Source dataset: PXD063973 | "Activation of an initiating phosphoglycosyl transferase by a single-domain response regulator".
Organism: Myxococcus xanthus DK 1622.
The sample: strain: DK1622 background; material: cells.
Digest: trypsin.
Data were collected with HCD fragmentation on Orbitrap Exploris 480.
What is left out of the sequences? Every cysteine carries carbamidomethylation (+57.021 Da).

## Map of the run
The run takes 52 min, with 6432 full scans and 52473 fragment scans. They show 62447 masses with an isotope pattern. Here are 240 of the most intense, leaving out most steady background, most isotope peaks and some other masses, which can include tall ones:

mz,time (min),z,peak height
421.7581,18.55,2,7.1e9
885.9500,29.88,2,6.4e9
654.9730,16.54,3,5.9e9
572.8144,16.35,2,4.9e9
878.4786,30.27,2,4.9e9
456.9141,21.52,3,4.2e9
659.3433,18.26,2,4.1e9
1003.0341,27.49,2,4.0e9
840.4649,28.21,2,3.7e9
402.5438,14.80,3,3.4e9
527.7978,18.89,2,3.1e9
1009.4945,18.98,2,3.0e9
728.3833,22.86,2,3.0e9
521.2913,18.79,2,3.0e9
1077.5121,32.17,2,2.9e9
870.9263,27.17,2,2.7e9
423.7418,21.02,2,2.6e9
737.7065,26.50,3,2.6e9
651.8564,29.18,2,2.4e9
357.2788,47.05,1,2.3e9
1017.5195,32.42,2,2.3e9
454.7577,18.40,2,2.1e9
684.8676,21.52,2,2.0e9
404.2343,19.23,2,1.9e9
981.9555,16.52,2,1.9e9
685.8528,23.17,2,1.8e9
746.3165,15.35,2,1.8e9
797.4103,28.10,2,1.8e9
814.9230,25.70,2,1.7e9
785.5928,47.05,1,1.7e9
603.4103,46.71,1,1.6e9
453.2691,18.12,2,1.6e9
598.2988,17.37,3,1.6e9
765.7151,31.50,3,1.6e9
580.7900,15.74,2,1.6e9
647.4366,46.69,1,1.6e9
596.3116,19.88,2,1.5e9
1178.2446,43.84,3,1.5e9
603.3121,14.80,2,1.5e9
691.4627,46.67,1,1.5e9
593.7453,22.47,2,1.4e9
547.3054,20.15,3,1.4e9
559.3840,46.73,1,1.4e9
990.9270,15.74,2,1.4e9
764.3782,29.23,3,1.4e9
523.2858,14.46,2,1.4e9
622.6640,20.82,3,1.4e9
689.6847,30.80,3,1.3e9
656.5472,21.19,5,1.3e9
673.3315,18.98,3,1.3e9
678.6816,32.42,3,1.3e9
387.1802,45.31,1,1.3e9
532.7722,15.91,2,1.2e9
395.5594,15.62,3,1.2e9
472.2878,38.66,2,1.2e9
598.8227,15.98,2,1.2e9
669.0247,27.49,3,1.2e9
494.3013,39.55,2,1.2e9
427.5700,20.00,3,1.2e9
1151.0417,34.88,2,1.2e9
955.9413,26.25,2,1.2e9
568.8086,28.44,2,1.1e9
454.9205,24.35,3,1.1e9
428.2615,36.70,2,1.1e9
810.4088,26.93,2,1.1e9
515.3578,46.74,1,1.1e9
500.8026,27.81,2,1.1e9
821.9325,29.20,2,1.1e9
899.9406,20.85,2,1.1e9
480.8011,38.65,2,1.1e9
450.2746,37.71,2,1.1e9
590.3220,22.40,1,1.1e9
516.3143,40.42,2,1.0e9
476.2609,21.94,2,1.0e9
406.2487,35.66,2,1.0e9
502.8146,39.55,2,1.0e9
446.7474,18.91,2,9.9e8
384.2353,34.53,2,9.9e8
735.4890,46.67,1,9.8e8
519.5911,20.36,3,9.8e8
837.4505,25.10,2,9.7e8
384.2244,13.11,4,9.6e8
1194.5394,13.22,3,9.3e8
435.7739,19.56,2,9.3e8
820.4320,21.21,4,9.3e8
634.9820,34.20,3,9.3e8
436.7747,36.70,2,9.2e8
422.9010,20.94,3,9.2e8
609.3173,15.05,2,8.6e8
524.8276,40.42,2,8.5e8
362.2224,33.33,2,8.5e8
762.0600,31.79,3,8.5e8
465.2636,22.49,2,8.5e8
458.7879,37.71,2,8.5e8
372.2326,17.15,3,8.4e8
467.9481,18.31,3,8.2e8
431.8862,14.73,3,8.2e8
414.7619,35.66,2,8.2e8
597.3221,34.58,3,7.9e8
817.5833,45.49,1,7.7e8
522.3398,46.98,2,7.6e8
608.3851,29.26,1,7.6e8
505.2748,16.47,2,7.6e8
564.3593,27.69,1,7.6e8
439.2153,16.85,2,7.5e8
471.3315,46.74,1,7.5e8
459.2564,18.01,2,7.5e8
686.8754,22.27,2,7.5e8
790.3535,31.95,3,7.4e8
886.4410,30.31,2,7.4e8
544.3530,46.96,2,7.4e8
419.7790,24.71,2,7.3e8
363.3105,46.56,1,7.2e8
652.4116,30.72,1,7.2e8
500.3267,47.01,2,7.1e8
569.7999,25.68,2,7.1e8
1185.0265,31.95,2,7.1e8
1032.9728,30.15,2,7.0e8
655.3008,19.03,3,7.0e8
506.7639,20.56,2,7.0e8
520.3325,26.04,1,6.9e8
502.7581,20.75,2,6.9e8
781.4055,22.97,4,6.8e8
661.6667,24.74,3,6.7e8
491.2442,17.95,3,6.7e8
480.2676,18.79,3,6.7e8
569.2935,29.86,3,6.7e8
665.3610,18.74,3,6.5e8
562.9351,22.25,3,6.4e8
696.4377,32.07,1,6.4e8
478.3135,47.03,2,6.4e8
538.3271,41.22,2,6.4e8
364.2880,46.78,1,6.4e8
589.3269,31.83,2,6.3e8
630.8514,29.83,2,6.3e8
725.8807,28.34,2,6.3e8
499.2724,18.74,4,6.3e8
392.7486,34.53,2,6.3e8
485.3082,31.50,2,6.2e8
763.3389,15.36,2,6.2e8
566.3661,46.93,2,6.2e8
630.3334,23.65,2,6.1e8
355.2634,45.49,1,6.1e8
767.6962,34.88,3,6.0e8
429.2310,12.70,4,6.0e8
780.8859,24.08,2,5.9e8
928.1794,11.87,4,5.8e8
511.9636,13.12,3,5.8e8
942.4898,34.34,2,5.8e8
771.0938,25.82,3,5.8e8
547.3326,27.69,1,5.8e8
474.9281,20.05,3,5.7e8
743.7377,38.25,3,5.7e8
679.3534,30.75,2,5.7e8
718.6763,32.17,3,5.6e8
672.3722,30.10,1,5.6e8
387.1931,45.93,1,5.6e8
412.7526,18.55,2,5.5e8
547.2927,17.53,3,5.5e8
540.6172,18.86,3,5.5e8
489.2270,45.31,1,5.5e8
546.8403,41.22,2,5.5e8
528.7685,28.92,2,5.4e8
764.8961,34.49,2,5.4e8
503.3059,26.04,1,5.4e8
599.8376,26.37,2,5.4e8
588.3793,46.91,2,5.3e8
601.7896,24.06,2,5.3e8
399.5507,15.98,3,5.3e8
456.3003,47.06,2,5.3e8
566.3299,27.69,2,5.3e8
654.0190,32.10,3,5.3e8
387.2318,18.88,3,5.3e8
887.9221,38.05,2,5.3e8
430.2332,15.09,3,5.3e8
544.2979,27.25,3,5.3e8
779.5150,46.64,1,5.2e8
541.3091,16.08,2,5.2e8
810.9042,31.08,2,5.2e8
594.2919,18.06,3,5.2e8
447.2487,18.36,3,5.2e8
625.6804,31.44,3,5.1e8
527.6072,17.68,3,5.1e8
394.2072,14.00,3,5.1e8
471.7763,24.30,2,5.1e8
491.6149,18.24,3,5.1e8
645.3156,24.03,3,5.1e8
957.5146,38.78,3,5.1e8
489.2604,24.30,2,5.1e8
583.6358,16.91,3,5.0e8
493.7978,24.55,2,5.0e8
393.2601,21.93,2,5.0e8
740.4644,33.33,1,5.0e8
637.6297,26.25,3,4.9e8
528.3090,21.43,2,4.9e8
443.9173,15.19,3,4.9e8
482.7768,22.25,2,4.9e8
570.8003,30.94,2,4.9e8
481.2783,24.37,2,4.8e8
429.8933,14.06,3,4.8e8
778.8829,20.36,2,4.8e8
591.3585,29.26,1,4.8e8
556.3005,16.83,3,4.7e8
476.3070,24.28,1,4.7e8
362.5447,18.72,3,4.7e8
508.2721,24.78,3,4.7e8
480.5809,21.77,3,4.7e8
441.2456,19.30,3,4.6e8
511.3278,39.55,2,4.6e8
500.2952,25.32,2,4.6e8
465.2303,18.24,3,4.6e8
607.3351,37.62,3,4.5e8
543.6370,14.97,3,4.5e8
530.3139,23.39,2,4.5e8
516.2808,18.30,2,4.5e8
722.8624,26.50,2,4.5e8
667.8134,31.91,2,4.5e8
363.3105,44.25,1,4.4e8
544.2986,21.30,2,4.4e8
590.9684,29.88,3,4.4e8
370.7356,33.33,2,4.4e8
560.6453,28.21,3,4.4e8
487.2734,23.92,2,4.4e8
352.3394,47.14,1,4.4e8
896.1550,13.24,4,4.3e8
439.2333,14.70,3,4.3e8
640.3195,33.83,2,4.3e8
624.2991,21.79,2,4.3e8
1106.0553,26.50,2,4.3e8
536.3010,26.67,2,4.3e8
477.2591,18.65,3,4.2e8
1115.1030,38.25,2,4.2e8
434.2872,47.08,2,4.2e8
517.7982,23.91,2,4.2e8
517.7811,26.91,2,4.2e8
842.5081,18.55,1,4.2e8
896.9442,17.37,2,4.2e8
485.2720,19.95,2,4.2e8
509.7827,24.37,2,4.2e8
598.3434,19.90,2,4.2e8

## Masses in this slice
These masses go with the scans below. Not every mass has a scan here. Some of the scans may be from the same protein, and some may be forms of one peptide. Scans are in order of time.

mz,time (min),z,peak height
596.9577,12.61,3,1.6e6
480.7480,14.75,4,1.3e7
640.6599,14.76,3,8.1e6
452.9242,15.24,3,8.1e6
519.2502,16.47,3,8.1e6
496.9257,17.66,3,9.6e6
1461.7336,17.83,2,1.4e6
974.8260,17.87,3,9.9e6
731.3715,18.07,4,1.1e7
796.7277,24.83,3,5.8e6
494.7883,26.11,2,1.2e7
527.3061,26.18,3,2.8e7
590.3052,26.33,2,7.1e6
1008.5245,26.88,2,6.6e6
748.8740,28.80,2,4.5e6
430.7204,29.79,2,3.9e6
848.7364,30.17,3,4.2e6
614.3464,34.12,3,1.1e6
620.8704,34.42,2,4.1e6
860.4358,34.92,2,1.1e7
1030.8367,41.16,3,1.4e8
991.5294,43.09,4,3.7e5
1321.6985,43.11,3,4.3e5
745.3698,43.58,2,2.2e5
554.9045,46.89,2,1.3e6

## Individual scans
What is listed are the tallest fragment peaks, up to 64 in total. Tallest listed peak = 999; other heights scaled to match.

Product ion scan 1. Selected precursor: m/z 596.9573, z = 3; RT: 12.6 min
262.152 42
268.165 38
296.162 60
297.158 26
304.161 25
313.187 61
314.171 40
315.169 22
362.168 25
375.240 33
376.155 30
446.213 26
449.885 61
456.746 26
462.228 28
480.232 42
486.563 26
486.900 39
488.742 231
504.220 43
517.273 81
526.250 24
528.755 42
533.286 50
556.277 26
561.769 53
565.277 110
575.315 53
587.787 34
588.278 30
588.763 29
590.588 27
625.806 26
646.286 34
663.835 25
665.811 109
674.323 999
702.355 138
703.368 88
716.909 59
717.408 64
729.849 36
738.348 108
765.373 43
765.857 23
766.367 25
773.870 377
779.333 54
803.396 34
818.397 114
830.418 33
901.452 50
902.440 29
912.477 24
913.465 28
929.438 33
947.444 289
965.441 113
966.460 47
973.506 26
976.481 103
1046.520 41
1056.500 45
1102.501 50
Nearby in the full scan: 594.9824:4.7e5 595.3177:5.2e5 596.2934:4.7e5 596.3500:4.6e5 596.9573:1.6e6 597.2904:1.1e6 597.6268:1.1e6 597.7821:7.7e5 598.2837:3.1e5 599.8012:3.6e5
Assignment: no confident match

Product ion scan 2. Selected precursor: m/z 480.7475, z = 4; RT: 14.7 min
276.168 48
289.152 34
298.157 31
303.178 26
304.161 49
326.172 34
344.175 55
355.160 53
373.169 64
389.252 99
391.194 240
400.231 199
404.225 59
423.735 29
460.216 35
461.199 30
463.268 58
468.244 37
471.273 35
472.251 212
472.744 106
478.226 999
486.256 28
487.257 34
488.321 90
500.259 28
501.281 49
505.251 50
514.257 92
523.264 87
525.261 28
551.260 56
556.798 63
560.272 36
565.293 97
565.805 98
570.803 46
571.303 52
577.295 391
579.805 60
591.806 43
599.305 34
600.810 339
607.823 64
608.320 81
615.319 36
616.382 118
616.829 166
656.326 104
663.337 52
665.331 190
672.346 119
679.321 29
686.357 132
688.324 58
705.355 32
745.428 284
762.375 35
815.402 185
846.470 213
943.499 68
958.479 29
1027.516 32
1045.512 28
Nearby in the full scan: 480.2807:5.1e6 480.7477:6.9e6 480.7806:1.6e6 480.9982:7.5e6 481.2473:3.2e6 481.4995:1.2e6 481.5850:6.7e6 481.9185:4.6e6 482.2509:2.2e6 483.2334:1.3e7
Assignment: EKDLGKAESSLGQVSSER
Probability correct: 99%
Source protein: Flagellar hook-length control protein-like C-terminal domain-containing protein (MXAN_2444, Q1D9K9)
What each peak is:
| m/z | ion |
|---|---|
| 289.152 | y5^2+ |
| 304.161 | y2 |
| 344.175 | y6-H2O^2+ |
| 355.160 | b3-H2O |
| 373.169 | b3 |
| 391.194 | y3 |
| 460.216 | y4-H2O |
| 461.199 | y4-NH3 |
| 468.244 | b4-H2O |
| 472.744 | y9-H2O^2+ |
| 478.226 | y4 |
| 486.256 | b4 |
| 514.257 | b10-H2O^2+ |
| 523.264 | b10^2+ |
| 525.261 | y10^2+ |
| 560.272 | y5-NH3 |
| 570.803 | b11-H2O^2+ |
| 571.303 | b11-H2O^2+ isotope |
| 577.295 | y5 |
| 579.805 | b11^2+ |
| 599.305 | b12-H2O^2+ |
| 608.320 | b12^2+ |
| 663.337 | b13-H2O^2+ |
| 672.346 | b13^2+ |
| 688.324 | y6-NH3 |
| 705.355 | y6 |
| 762.375 | y7 |
| 958.479 | b9 |
| 1027.516 | b10-H2O |
| 1045.512 | b10 |
Further peaks fit a co-eluting peptide: ITEQVITR (2+, m/z 480.28): y2 276.168, y3 389.252, y4 488.321, y5 616.382, y7 846.470

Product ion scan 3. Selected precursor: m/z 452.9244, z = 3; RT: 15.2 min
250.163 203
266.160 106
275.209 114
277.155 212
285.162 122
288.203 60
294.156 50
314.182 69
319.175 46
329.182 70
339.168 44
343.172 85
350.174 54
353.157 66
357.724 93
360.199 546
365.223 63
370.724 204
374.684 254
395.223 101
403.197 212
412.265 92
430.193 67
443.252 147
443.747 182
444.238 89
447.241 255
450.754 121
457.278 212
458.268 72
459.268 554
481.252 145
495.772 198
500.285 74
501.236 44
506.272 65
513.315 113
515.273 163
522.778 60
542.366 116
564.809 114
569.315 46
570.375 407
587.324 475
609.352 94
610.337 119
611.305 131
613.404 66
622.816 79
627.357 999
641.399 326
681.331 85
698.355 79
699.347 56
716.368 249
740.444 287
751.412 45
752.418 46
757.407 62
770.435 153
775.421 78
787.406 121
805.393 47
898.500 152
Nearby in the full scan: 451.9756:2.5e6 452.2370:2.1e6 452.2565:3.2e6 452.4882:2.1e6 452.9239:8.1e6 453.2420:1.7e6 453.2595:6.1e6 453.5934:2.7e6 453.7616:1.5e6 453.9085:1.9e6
Assignment: KLSAGIAEQVQGR
Probability correct: 99%
Source protein: Polyprenyl synthase family protein (MXAN_3678, Q1D658)
What each peak is:
| m/z | ion |
|---|---|
| 329.182 | int. LSAG |
| 343.172 | y3-NH3 |
| 350.174 | y6-NH3^2+ |
| 360.199 | y3 |
| 457.278 | b5 |
| 459.268 | y4 |
| 587.324 | y5 |
| 613.404 | a7 |
| 641.399 | b7 |
| 698.355 | y6-H2O |
| 699.347 | y6-NH3 |
| 716.368 | y6 |
| 770.435 | b8 |
| 787.406 | y7 |
| 898.500 | b9 |

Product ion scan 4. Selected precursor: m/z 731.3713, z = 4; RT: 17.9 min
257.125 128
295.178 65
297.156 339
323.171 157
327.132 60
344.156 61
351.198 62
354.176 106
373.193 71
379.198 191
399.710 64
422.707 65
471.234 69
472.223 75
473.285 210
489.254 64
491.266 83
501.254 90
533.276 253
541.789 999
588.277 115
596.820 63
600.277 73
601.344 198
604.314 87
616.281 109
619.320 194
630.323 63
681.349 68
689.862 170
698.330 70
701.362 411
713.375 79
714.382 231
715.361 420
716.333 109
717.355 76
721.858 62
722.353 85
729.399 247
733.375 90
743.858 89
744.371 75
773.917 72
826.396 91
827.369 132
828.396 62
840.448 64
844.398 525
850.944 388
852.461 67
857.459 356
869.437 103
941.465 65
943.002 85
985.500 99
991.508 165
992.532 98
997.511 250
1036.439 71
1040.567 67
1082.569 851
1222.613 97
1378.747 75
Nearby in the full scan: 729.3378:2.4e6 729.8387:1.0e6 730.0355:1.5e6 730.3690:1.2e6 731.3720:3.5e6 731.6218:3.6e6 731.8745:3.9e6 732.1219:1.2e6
Assignment: LMQQSQQPPPSPGPAPAQPQQQQGGLAR
Probability correct: 98%
Source protein: Flagellar hook-length control protein-like C-terminal domain-containing protein (MXAN_2444, Q1D9K9)
What each peak is:
| m/z | ion |
|---|---|
| 257.125 | int. QQ |
| 297.156 | int. PAQ |
| 323.171 | int. QPP |
| 344.156 | int. QQS |
| 354.176 | int. QQP |
| 373.193 | b3 |
| 379.198 | int. PPPS |
| 473.285 | y5 |
| 501.254 | b4 |
| 533.276 | y10-NH3^2+ |
| 541.789 | y10^2+ |
| 588.277 | b5 |
| 601.344 | y6 |
| 681.349 | y13-NH3^2+ |
| 689.862 | y13^2+ |
| 698.330 | b6-H2O |
| 716.333 | b6 |
| 729.399 | y7 |
| 773.917 | y15^2+ |
| 826.396 | b7-H2O |
| 827.369 | b7-NH3 |
| 840.448 | y8-NH3 |
| 844.398 | b7 |
| 850.944 | y17^2+ |
| 857.459 | y8 |
| 941.465 | b8 |
| 943.002 | y19^2+ |
| 985.500 | y9 |
| 991.508 | y20^2+ |
| 1082.569 | y10 |
| 1222.613 | b11 |

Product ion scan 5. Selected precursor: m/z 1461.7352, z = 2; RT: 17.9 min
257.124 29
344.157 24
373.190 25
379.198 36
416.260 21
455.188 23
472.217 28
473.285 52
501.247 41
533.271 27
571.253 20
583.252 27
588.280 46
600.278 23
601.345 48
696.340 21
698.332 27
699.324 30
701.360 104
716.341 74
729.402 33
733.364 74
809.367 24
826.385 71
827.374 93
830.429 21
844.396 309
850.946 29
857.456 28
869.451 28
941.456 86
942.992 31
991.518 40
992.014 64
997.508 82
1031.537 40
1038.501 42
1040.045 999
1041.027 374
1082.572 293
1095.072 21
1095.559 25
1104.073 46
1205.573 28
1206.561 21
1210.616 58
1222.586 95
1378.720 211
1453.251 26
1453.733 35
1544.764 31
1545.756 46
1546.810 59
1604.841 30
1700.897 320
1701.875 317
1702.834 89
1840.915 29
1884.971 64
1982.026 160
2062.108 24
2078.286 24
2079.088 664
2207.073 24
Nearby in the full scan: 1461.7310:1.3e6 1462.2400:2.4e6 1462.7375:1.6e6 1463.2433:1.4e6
Same neutral mass as scan 4, in a different charge state and at about the same time. Recurring here: that scan's y5, y6, y7, y8, y10, y17^2+, y19^2+ and y20^2+.
Assignment: LMQQSQQPPPSPGPAPAQPQQQQGGLAR
Probability correct: 99%
Source protein: Flagellar hook-length control protein-like C-terminal domain-containing protein (MXAN_2444, Q1D9K9)
What each peak is:
| m/z | ion |
|---|---|
| 257.124 | int. QQ |
| 344.157 | int. QQS |
| 373.190 | b3 |
| 379.198 | int. PPPS |
| 416.260 | y4 |
| 472.217 | int. QQSQ |
| 473.285 | y5 |
| 501.247 | b4 |
| 533.271 | int. PPPSPG |
| 571.253 | b5-NH3 |
| 588.280 | b5 |
| 601.345 | y6 |
| 698.332 | b6-H2O |
| 699.324 | b6-NH3 |
| 716.341 | b6 |
| 729.402 | y7 |
| 826.385 | b7-H2O |
| 827.374 | b7-NH3 |
| 844.396 | b7 |
| 850.946 | y17^2+ |
| 857.456 | y8 |
| 941.456 | b8 |
| 942.992 | y19^2+ |
| 991.518 | y20^2+ |
| 992.014 | y20^2+ isotope |
| 1031.537 | y21-NH3^2+ |
| 1038.501 | b9 |
| 1040.045 | y21^2+ |
| 1082.572 | y10 |
| 1095.072 | y22-H2O^2+ |
| 1095.559 | y22-NH3^2+ |
| 1104.073 | y22^2+ |
| 1205.573 | b11-NH3 |
| 1210.616 | y11 |
| 1222.586 | b11 |
| 1378.720 | y13 |
| 1453.251 | precursor-NH3^2+ |
| 1544.764 | b15 |
| 1545.756 | b15 isotope |
| 1546.810 | y15 |
| 1700.897 | y17 |
| 1840.915 | b18 |
| 1884.971 | y19 |
| 1982.026 | y20 |
| 2079.088 | y21 |

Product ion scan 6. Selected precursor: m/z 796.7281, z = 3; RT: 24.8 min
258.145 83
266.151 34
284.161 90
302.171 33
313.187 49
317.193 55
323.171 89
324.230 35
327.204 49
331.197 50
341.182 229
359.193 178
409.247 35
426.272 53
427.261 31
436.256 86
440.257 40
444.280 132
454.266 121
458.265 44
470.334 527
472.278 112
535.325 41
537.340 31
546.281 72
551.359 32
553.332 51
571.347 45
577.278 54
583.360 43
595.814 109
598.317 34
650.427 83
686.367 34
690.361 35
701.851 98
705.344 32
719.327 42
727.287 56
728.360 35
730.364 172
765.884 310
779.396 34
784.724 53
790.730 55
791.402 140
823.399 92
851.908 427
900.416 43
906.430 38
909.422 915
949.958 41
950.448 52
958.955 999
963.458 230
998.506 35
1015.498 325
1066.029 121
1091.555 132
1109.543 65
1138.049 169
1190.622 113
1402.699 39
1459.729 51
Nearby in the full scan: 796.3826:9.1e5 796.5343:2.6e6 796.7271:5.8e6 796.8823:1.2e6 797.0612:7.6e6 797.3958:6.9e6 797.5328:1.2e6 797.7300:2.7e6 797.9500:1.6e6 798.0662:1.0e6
Assignment: LGSTLVDGDAGPDVKGDTLMEAAR
Probability correct: 99%
Source protein: Polyprenyl synthase family protein (MXAN_3678, Q1D658)
What each peak is:
| m/z | ion |
|---|---|
| 258.145 | b3 |
| 284.161 | int. STL-H2O |
| 302.171 | int. STL |
| 317.193 | y3 |
| 331.197 | a4 |
| 341.182 | b4-H2O |
| 359.193 | b4 |
| 444.280 | a5 |
| 454.266 | b5-H2O |
| 472.278 | b5 |
| 546.281 | y10^2+ |
| 553.332 | b6-H2O |
| 571.347 | b6 |
| 577.278 | y5 |
| 595.814 | y11^2+ |
| 686.367 | b7 |
| 690.361 | y6 |
| 701.851 | y13^2+ |
| 730.364 | y14^2+ |
| 765.884 | y15^2+ |
| 790.730 | precursor-H2O^3+ |
| 791.402 | y7 |
| 823.399 | y16^2+ |
| 851.908 | y17^2+ |
| 900.416 | y18-H2O^2+ |
| 906.430 | y8 |
| 909.422 | y18^2+ |
| 949.958 | y19-H2O^2+ |
| 950.448 | y19-NH3^2+ |
| 958.955 | y19^2+ |
| 963.458 | y9 |
| 1015.498 | y20^2+ |
| 1066.029 | y21^2+ |
| 1091.555 | y10 |
| 1109.543 | y22^2+ |
| 1138.049 | y23^2+ |
| 1190.622 | y11 |
| 1402.699 | y13 |
| 1459.729 | y14 |

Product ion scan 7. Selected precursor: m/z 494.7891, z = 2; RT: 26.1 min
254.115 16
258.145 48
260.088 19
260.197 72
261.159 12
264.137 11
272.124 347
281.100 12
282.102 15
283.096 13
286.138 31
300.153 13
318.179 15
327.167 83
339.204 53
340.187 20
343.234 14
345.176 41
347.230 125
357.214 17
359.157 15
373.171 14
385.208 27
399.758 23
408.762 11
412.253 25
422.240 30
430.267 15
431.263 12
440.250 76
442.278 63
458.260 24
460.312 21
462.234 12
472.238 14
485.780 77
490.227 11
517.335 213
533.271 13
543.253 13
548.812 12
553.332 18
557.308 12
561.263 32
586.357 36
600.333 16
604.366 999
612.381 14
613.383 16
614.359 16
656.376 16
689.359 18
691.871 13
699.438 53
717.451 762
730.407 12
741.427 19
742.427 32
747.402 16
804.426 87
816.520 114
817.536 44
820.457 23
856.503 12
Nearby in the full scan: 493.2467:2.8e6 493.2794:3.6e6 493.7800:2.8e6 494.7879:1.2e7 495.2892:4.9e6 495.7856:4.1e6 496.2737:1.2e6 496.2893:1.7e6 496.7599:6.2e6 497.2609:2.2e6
Assignment: GDVLSGLSIK
Probability correct: 99%
Source protein: Flagellar hook-length control protein-like C-terminal domain-containing protein (MXAN_2444, Q1D9K9)
What each peak is:
| m/z | ion |
|---|---|
| 254.115 | b3-H2O |
| 258.145 | int. LSG |
| 260.197 | y2 |
| 272.124 | b3 |
| 345.176 | int. SGLS |
| 347.230 | y3 |
| 357.214 | a4 |
| 385.208 | b4 |
| 399.758 | y8-H2O^2+ |
| 408.762 | y8^2+ |
| 460.312 | y4 |
| 472.238 | b5 |
| 485.780 | precursor-H2O^2+ |
| 517.335 | y5 |
| 586.357 | y6-H2O |
| 604.366 | y6 |
| 699.438 | y7-H2O |
| 717.451 | y7 |
| 816.520 | y8 |

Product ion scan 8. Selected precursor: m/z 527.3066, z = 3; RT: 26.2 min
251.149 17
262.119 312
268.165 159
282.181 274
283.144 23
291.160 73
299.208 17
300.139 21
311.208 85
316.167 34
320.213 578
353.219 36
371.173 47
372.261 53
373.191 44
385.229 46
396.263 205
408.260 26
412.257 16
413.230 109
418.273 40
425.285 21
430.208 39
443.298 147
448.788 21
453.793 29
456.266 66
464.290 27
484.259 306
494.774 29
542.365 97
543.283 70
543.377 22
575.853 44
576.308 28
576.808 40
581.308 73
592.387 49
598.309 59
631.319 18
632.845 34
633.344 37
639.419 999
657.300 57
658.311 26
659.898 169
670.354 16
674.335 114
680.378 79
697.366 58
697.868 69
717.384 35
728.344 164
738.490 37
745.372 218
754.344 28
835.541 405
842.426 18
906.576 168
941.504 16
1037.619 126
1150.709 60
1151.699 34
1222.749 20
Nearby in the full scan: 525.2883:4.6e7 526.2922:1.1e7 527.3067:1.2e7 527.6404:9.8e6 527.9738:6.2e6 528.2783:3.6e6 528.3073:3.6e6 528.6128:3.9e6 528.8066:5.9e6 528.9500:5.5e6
Assignment: FNPALMAPVPVAKPK
Probability correct: 99%
Source protein: Flagellar hook-length control protein-like C-terminal domain-containing protein (MXAN_2444, Q1D9K9)
What each peak is:
| m/z | ion |
|---|---|
| 262.119 | b2 |
| 268.165 | int. APV |
| 282.181 | int. PAL |
| 299.208 | int. VAK |
| 300.139 | int. MAP |
| 316.167 | int. ALM |
| 320.213 | y6^2+ |
| 372.261 | y3 |
| 396.263 | int. PVAK |
| 418.273 | y8^2+ |
| 425.285 | y4-H2O |
| 430.208 | b4 |
| 443.298 | y4 |
| 453.793 | y9^2+ |
| 464.290 | int. PVPVA |
| 484.259 | int. PALMA |
| 542.365 | y5 |
| 575.853 | y11^2+ |
| 581.308 | int. PALMAP |
| 592.387 | int. PVPVAK |
| 639.419 | y6 |
| 657.300 | b6-NH3 |
| 659.898 | y13^2+ |
| 674.335 | b6 |
| 728.344 | b7-NH3 |
| 738.490 | y7 |
| 745.372 | b7 |
| 835.541 | y8 |
| 842.426 | b8 |
| 906.576 | y9 |
| 941.504 | b9 |
| 1037.619 | y10 |
| 1150.709 | y11 |

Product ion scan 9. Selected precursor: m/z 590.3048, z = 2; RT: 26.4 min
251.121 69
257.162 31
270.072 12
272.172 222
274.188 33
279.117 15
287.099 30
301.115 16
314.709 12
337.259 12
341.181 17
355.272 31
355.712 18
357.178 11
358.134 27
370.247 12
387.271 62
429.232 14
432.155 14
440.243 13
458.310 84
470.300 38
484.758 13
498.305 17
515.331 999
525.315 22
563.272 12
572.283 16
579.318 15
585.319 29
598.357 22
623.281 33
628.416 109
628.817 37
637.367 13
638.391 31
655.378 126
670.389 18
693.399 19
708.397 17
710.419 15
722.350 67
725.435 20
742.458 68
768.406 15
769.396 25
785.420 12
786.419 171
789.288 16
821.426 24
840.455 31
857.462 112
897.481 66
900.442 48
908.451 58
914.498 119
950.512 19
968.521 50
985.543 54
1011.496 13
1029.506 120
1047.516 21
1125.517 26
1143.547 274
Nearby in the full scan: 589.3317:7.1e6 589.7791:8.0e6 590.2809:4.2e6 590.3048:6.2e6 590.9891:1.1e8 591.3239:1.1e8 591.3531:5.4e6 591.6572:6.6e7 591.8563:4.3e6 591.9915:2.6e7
Assignment: SALSVVSEMTR
Probability correct: 90%
Source protein: Polyprenyl synthase family protein (MXAN_3678, Q1D658)
What each peak is:
| m/z | ion |
|---|---|
| 341.181 | b4-H2O |
| 440.243 | b5-H2O |
| 623.281 | y5 |
| 722.350 | y6 |
| 821.426 | y7 |
| 908.451 | y8 |
Further peaks fit a co-eluting peptide: KLLDQGMAGDNIGALVR (3+, m/z 590.99): y2 274.188, b3 355.272, y3 387.271, y4 458.310, b4 470.300, y5 515.331, b5 598.357, y6 628.416, b6 655.378, y7 742.458, b7 786.419, y10 985.543, b10 1029.506, b11 1143.547

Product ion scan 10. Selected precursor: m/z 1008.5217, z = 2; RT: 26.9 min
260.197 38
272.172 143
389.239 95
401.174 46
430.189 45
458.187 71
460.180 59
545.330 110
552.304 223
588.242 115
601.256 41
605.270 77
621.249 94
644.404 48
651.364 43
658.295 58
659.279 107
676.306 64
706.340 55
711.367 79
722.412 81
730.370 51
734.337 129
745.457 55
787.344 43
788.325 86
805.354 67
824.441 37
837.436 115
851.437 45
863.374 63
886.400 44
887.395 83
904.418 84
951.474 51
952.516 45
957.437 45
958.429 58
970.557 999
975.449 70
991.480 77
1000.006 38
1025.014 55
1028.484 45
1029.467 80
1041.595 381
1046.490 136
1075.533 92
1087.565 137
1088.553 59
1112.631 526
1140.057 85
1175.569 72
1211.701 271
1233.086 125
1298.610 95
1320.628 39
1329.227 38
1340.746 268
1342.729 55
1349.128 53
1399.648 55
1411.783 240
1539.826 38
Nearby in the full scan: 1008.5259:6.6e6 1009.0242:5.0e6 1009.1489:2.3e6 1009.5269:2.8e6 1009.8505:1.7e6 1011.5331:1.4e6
Assignment: GFTGNQAEVAAPGATVGEVLK
Probability correct: 99%
Source protein: ThiS family protein (MXAN_4067, Q1D528)
What each peak is:
| m/z | ion |
|---|---|
| 260.197 | y2 |
| 460.180 | b5-NH3 |
| 545.330 | y5 |
| 588.242 | b6-NH3 |
| 605.270 | b6 |
| 644.404 | y6 |
| 658.295 | b7-H2O |
| 659.279 | b7-NH3 |
| 676.306 | b7 |
| 787.344 | b8-H2O |
| 788.325 | b8-NH3 |
| 805.354 | b8 |
| 886.400 | b9-H2O |
| 887.395 | b9-NH3 |
| 904.418 | b9 |
| 957.437 | b10-H2O |
| 958.429 | b10-NH3 |
| 970.557 | y10 |
| 975.449 | b10 |
| 1000.006 | precursor-NH3^2+ |
| 1028.484 | b11-H2O |
| 1029.467 | b11-NH3 |
| 1041.595 | y11 |
| 1046.490 | b11 |
| 1112.631 | y12 |
| 1211.701 | y13 |
| 1340.746 | y14 |
| 1411.783 | y15 |

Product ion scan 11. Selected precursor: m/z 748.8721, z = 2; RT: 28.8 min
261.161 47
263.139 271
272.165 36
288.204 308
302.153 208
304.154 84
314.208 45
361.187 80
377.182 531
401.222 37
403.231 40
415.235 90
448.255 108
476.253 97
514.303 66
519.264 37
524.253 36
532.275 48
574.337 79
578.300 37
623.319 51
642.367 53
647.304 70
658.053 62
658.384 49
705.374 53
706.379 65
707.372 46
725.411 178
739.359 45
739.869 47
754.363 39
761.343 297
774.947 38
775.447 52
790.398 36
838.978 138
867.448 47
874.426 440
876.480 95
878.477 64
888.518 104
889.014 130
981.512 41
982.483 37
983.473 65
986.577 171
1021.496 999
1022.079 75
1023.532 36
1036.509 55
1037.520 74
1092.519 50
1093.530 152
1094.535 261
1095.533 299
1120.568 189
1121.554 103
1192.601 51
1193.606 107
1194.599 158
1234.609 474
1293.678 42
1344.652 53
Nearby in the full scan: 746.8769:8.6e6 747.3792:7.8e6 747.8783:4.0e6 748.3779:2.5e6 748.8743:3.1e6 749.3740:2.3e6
Assignment: YVNVFLNDEDIR
Probability correct: 99%
Source protein: ThiS family protein (MXAN_4067, Q1D528)
What each peak is:
| m/z | ion |
|---|---|
| 261.161 | int. FL |
| 263.139 | b2 |
| 288.204 | y2 |
| 361.187 | int. NVF |
| 377.182 | b3 |
| 403.231 | y3 |
| 448.255 | a4 |
| 476.253 | b4 |
| 532.275 | y4 |
| 623.319 | b5 |
| 647.304 | y5 |
| 739.869 | precursor-H2O^2+ |
| 761.343 | y6 |
| 874.426 | y7 |
| 1021.496 | y8 |
| 1120.568 | y9 |
| 1234.609 | y10 |

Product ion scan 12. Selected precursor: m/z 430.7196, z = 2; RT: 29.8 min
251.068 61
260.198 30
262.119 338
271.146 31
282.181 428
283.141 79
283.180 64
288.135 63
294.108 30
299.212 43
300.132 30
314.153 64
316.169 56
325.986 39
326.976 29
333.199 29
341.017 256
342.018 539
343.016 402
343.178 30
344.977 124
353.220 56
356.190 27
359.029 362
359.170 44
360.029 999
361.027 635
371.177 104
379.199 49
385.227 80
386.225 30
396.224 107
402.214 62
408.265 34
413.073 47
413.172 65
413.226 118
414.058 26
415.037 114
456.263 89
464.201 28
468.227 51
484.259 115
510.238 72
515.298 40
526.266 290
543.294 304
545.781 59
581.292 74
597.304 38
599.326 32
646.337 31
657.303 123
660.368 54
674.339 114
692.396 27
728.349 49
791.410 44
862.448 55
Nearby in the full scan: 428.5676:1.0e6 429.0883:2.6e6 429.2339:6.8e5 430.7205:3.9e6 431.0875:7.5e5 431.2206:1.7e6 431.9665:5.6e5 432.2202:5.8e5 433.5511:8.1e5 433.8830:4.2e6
Assignment: FNPALMAP
Probability correct: 95%
Source protein: Flagellar hook-length control protein-like C-terminal domain-containing protein (MXAN_2444, Q1D9K9)
What each peak is:
| m/z | ion |
|---|---|
| 262.119 | b2 |
| 359.170 | b3 |
| 413.226 | y4-H2O |
| 515.298 | a5 |
| 526.266 | b5-NH3 |
| 543.294 | b5 |
| 599.326 | y6 |
| 646.337 | a6 |
| 657.303 | b6-NH3 |
| 674.339 | b6 |
| 728.349 | b7-NH3 |

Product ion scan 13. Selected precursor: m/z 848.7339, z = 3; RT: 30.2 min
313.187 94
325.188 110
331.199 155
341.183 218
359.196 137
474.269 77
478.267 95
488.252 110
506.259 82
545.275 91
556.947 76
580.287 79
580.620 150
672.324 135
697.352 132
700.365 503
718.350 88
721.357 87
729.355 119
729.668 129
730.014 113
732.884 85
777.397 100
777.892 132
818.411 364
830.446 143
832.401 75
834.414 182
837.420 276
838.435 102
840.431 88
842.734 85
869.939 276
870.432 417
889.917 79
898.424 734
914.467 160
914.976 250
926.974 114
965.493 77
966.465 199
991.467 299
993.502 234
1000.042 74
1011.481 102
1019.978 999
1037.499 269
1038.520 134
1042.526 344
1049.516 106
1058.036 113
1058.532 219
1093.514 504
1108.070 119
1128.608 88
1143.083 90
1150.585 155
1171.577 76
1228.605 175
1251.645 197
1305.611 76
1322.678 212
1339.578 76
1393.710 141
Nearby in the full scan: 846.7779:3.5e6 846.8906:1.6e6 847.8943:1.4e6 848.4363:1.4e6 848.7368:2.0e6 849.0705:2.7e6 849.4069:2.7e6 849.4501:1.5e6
Assignment: TGSLFGWCGNAAATLAEHPEAVER
Probability correct: 99%
Source protein: Polyprenyl synthase family protein (MXAN_3678, Q1D658)
What each peak is:
| m/z | ion |
|---|---|
| 331.199 | a4 |
| 341.183 | b4-H2O |
| 359.196 | b4 |
| 474.269 | y4 |
| 478.267 | a5 |
| 488.252 | b5-H2O |
| 506.259 | b5 |
| 545.275 | b6-H2O |
| 697.352 | y13^2+ |
| 700.365 | y6 |
| 732.884 | y14^2+ |
| 818.411 | y16^2+ |
| 837.420 | y7 |
| 842.734 | precursor-H2O^3+ |
| 889.917 | y17-NH3^2+ |
| 898.424 | y17^2+ |
| 966.465 | y8 |
| 991.467 | y18^2+ |
| 1019.978 | y19^2+ |
| 1037.499 | y9 |
| 1093.514 | y20^2+ |
| 1150.585 | y10 |
| 1251.645 | y11 |
| 1322.678 | y12 |
| 1393.710 | y13 |

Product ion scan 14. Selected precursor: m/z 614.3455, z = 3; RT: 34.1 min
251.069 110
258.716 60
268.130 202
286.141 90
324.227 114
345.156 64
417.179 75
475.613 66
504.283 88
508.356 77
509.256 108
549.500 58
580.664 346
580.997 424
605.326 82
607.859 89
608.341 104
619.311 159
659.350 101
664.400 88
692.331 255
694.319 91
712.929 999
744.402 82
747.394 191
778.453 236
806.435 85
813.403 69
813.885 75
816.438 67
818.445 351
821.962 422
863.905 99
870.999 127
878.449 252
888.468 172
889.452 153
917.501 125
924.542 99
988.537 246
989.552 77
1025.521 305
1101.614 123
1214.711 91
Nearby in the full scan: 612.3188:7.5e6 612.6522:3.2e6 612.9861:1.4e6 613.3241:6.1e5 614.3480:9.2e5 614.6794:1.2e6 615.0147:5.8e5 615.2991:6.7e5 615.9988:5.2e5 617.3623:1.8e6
Assignment: TPSMPILLAVAKDESLR
Probability correct: 99%
Source protein: Polyprenyl synthase family protein (MXAN_3678, Q1D658)
What each peak is:
| m/z | ion |
|---|---|
| 268.130 | b3-H2O |
| 286.141 | b3 |
| 324.227 | int. PIL |
| 417.179 | b4 |
| 504.283 | y4 |
| 580.664 | y16^3+ |
| 580.997 | y16^3+ isotope |
| 607.859 | y11^2+ |
| 608.341 | precursor-H2O^3+ |
| 619.311 | y5 |
| 664.400 | y12^2+ |
| 712.929 | y13^2+ |
| 747.394 | y6 |
| 778.453 | y14^2+ |
| 818.445 | y7 |
| 821.962 | y15^2+ |
| 917.501 | y8 |
| 988.537 | y9 |
| 1101.614 | y10 |
| 1214.711 | y11 |

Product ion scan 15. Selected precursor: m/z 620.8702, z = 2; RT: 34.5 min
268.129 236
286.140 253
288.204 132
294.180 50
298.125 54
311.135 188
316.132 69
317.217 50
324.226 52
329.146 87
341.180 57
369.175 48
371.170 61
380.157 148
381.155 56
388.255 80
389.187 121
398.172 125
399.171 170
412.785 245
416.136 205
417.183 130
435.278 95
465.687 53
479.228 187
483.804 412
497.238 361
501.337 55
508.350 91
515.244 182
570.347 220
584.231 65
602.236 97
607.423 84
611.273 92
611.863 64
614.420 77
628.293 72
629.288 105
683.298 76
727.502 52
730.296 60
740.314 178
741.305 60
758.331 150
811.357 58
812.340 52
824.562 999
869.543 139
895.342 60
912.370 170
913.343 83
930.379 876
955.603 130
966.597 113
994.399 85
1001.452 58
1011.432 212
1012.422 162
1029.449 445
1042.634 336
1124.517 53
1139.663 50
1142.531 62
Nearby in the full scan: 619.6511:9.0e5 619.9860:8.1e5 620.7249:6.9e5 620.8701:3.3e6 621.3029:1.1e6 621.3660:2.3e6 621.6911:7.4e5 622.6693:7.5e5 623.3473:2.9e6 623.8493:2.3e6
Relative to scan 14, this peptide measures about 600.29 Da lighter. Recurring here: scan 14's b3 and b4. Moved by the same mass, divided by the ion's charge: scan 14's y8 to 317.217 (y3 here), y9 to 388.255 (y4 here), y10 to 501.337 (y5 here), y11 to 614.420 (y6 here), y13^2+ to 412.785 (y8^2+ here).
Assignment: TPSMPILLAVAK
Probability correct: 99%
Source protein: Polyprenyl synthase family protein (MXAN_3678, Q1D658)
What each peak is:
| m/z | ion |
|---|---|
| 268.129 | b3-H2O |
| 286.140 | b3 |
| 316.132 | int. PSM |
| 317.217 | y3 |
| 324.226 | int. PIL |
| 388.255 | y4 |
| 389.187 | a4 |
| 399.171 | b4-H2O |
| 412.785 | y8^2+ |
| 417.183 | b4 |
| 501.337 | y5 |
| 508.350 | int. PILLA |
| 570.347 | y11^2+ |
| 611.863 | precursor-H2O^2+ |
| 614.420 | y6 |
| 727.502 | y7 |
| 824.562 | y8 |
| 955.603 | y9 |
| 1042.634 | y10 |

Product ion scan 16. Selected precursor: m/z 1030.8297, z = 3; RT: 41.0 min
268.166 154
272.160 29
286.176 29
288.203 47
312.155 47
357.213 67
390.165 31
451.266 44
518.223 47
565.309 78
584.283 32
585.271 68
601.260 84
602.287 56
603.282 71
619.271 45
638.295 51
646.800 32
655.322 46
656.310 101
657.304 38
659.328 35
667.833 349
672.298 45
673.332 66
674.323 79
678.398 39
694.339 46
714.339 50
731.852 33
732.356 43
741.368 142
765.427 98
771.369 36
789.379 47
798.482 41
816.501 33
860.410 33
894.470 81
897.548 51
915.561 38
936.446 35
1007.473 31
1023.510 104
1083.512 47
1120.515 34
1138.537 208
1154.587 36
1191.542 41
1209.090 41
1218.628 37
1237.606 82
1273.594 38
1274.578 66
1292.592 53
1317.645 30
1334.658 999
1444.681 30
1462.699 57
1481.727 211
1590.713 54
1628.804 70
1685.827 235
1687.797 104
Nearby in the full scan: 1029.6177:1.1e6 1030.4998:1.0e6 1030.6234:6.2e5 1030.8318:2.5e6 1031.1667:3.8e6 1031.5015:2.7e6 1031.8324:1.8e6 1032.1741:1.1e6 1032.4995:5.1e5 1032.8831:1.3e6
Assignment: no reliable match
Several fragments fit a peptide of similar m/z: ATIANMAPEYGATIGFFPVDEESLNYLR (3+, m/z 1030.50): b3 286.176, y2 288.203, b4 357.213, y3 451.266, y4 565.309, b7 673.332, y5 678.398, y6 765.427, y7 894.470, y8 1023.510, y9 1138.537, y10 1237.606, y11 1334.658, y12 1481.727, y13 1628.804, y14 1685.827

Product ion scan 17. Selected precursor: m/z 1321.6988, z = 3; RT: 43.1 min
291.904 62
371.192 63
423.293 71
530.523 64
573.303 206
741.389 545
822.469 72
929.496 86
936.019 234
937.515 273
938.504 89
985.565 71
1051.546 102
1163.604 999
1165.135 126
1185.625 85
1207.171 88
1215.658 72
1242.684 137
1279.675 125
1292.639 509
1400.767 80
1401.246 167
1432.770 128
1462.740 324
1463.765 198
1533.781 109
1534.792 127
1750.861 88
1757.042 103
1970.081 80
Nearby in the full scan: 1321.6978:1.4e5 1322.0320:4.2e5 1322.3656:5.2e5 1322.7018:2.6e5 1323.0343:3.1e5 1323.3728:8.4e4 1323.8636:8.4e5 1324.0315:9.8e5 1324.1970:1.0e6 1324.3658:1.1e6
Assignment: LPLVIGLEQGHSSTPLLDVMLDTAGIEPEPVPAPTEAR
Probability correct: 90%
Source protein: DUF6484 domain-containing protein (MXAN_2094, Q1DAK1)
What each peak is:
| m/z | ion |
|---|---|
| 371.192 | y7^2+ |
| 423.293 | b4 |
| 573.303 | y5 |
| 741.389 | y7 |
| 936.019 | b18^2+ |
| 937.515 | y9 |
| 985.565 | b19^2+ |
| 1163.604 | y11 |
| 1165.135 | b22^2+ |
| 1215.658 | b23^2+ |
| 1279.675 | b25^2+ |
| 1292.639 | y12 |
| 1400.767 | b27^2+ |
| 1432.770 | b14 |
| 1462.740 | y14 |
| 1533.781 | y15 |
| 1534.792 | y15 isotope |
| 1970.081 | b19 |

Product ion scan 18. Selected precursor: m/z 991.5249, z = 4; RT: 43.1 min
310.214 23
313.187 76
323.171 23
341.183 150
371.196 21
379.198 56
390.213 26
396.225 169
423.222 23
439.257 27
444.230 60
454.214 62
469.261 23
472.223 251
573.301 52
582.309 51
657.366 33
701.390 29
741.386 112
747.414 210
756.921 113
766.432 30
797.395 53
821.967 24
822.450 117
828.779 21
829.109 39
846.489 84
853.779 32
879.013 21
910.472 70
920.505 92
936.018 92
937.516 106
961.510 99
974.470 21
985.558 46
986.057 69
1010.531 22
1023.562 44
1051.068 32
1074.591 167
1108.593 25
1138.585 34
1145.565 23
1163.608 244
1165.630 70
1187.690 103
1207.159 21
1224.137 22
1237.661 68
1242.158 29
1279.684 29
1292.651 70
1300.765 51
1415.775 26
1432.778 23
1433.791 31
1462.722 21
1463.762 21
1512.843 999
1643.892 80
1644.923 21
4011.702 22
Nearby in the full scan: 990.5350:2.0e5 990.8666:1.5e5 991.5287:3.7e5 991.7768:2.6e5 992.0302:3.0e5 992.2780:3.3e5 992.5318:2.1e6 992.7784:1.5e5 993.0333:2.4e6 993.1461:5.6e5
The same neutral mass as scan 17, in a different charge state and at about the same time. Shared peaks include that scan's b19^2+, b25^2+, y5, y7, y7^2+, y9, y11 and y12.
Assignment: LPLVIGLEQGHSSTPLLDVMLDTAGIEPEPVPAPTEAR
Probability correct: 90%
Source protein: DUF6484 domain-containing protein (MXAN_2094, Q1DAK1)
What each peak is:
| m/z | ion |
|---|---|
| 310.214 | int. PLV |
| 371.196 | y7^2+ |
| 423.222 | int. PEPV |
| 439.257 | int. PLLD |
| 469.261 | y9^2+ |
| 573.301 | y5 |
| 582.309 | y11^2+ |
| 657.366 | b13-H2O^2+ |
| 741.386 | y7 |
| 756.921 | b15-NH3^2+ |
| 821.967 | b16^2+ |
| 822.450 | y8-H2O |
| 936.018 | b18^2+ |
| 937.516 | y9 |
| 985.558 | b19^2+ |
| 986.057 | b19^2+ isotope |
| 1051.068 | b20^2+ |
| 1163.608 | y11 |
| 1207.159 | b23-NH3^2+ |
| 1242.158 | b24-H2O^2+ |
| 1279.684 | b25^2+ |
| 1292.651 | y12 |
| 1415.775 | b14-NH3 |
| 1432.778 | b14 |
| 1433.791 | b14 isotope |

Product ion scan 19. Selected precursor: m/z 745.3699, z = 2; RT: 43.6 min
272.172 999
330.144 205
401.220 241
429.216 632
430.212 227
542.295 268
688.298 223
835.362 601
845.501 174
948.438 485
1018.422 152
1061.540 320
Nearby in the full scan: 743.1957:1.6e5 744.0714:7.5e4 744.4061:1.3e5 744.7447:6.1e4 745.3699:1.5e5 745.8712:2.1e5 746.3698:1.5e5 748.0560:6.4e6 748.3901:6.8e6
Assignment: [-17.0265]-QFAVLLFEDGDPR
Probability correct: 99%
Source protein: DUF6484 domain-containing protein (MXAN_2094, Q1DAK1)
What each peak is:
| m/z | ion |
|---|---|
| 272.172 | y2 |
| 330.144 | b3 |
| 401.220 | a4 |
| 429.216 | b4 |
| 542.295 | b5 |
| 688.298 | y6 |
| 835.362 | y7 |
| 948.438 | y8 |
| 1061.540 | y9 |

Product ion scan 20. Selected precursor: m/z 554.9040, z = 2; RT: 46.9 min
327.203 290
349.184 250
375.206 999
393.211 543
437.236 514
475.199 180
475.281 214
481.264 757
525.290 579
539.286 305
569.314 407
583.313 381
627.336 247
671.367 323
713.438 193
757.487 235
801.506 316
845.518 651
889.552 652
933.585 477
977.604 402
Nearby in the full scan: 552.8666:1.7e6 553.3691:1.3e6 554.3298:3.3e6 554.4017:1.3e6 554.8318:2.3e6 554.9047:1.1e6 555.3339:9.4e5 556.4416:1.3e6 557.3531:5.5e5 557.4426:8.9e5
Assignment: unknown

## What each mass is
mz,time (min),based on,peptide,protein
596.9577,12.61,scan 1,no label,-
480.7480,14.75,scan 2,EKDLGKAESSLGQVSSER,Flagellar hook-length control protein-like C-terminal domain-containing protein (Q1D9K9)
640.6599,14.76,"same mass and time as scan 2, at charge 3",EKDLGKAESSLGQVSSER,Flagellar hook-length control protein-like C-terminal domain-containing protein (Q1D9K9)
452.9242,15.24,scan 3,KLSAGIAEQVQGR,Polyprenyl synthase family protein (Q1D658)
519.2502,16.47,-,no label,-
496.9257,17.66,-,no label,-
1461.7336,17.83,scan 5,LMQQSQQPPPSPGPAPAQPQQQQGGLAR,Flagellar hook-length control protein-like C-terminal domain-containing protein (Q1D9K9)
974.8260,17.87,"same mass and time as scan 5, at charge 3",LMQQSQQPPPSPGPAPAQPQQQQGGLAR,Flagellar hook-length control protein-like C-terminal domain-containing protein (Q1D9K9)
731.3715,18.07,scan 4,LMQQSQQPPPSPGPAPAQPQQQQGGLAR,Flagellar hook-length control protein-like C-terminal domain-containing protein (Q1D9K9)
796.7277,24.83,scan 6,LGSTLVDGDAGPDVKGDTLMEAAR,Polyprenyl synthase family protein (Q1D658)
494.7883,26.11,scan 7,GDVLSGLSIK,Flagellar hook-length control protein-like C-terminal domain-containing protein (Q1D9K9)
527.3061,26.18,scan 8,FNPALMAPVPVAKPK,Flagellar hook-length control protein-like C-terminal domain-containing protein (Q1D9K9)
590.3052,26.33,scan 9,SALSVVSEMTR,Polyprenyl synthase family protein (Q1D658)
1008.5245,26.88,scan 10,GFTGNQAEVAAPGATVGEVLK,ThiS family protein (Q1D528)
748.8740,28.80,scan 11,YVNVFLNDEDIR,ThiS family protein (Q1D528)
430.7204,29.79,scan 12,FNPALMAP,Flagellar hook-length control protein-like C-terminal domain-containing protein (Q1D9K9)
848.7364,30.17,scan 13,TGSLFGWCGNAAATLAEHPEAVER,Polyprenyl synthase family protein (Q1D658)
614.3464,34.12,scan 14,TPSMPILLAVAKDESLR,Polyprenyl synthase family protein (Q1D658)
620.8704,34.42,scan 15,TPSMPILLAVAK,Polyprenyl synthase family protein (Q1D658)
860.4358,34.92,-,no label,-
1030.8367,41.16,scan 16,no label,-
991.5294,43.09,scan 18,LPLVIGLEQGHSSTPLLDVMLDTAGIEPEPVPAPTEAR,DUF6484 domain-containing protein (Q1DAK1)
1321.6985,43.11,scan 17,LPLVIGLEQGHSSTPLLDVMLDTAGIEPEPVPAPTEAR,DUF6484 domain-containing protein (Q1DAK1)
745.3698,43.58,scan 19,[-17.0265]-QFAVLLFEDGDPR,DUF6484 domain-containing protein (Q1DAK1)
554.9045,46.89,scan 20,no label,-

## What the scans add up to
- Scans 2, 4, 5, 7, 8 and 12: 5 peptides of Flagellar hook-length control protein-like C-terminal domain-containing protein (MXAN_2444, Q1D9K9). These scans cover residues 41-68, 135-152, 188-202 and 243-252 of its 302 residues.
- Scans 3, 6, 9, 13, 14 and 15: 6 peptides of Polyprenyl synthase family protein (MXAN_3678, Q1D658). These scans cover residues 18-41, 138-148, 175-198, 236-252 and 318-330 of its 332 residues.
- Scans 10 and 11: 2 peptides of ThiS family protein (MXAN_4067, Q1D528). These scans cover residues 12-32 and 55-66 of its 90 residues.
- Scans 17, 18 and 19: 2 peptides of DUF6484 domain-containing protein (MXAN_2094, Q1DAK1). These scans cover residues 71-121 of its 177 residues.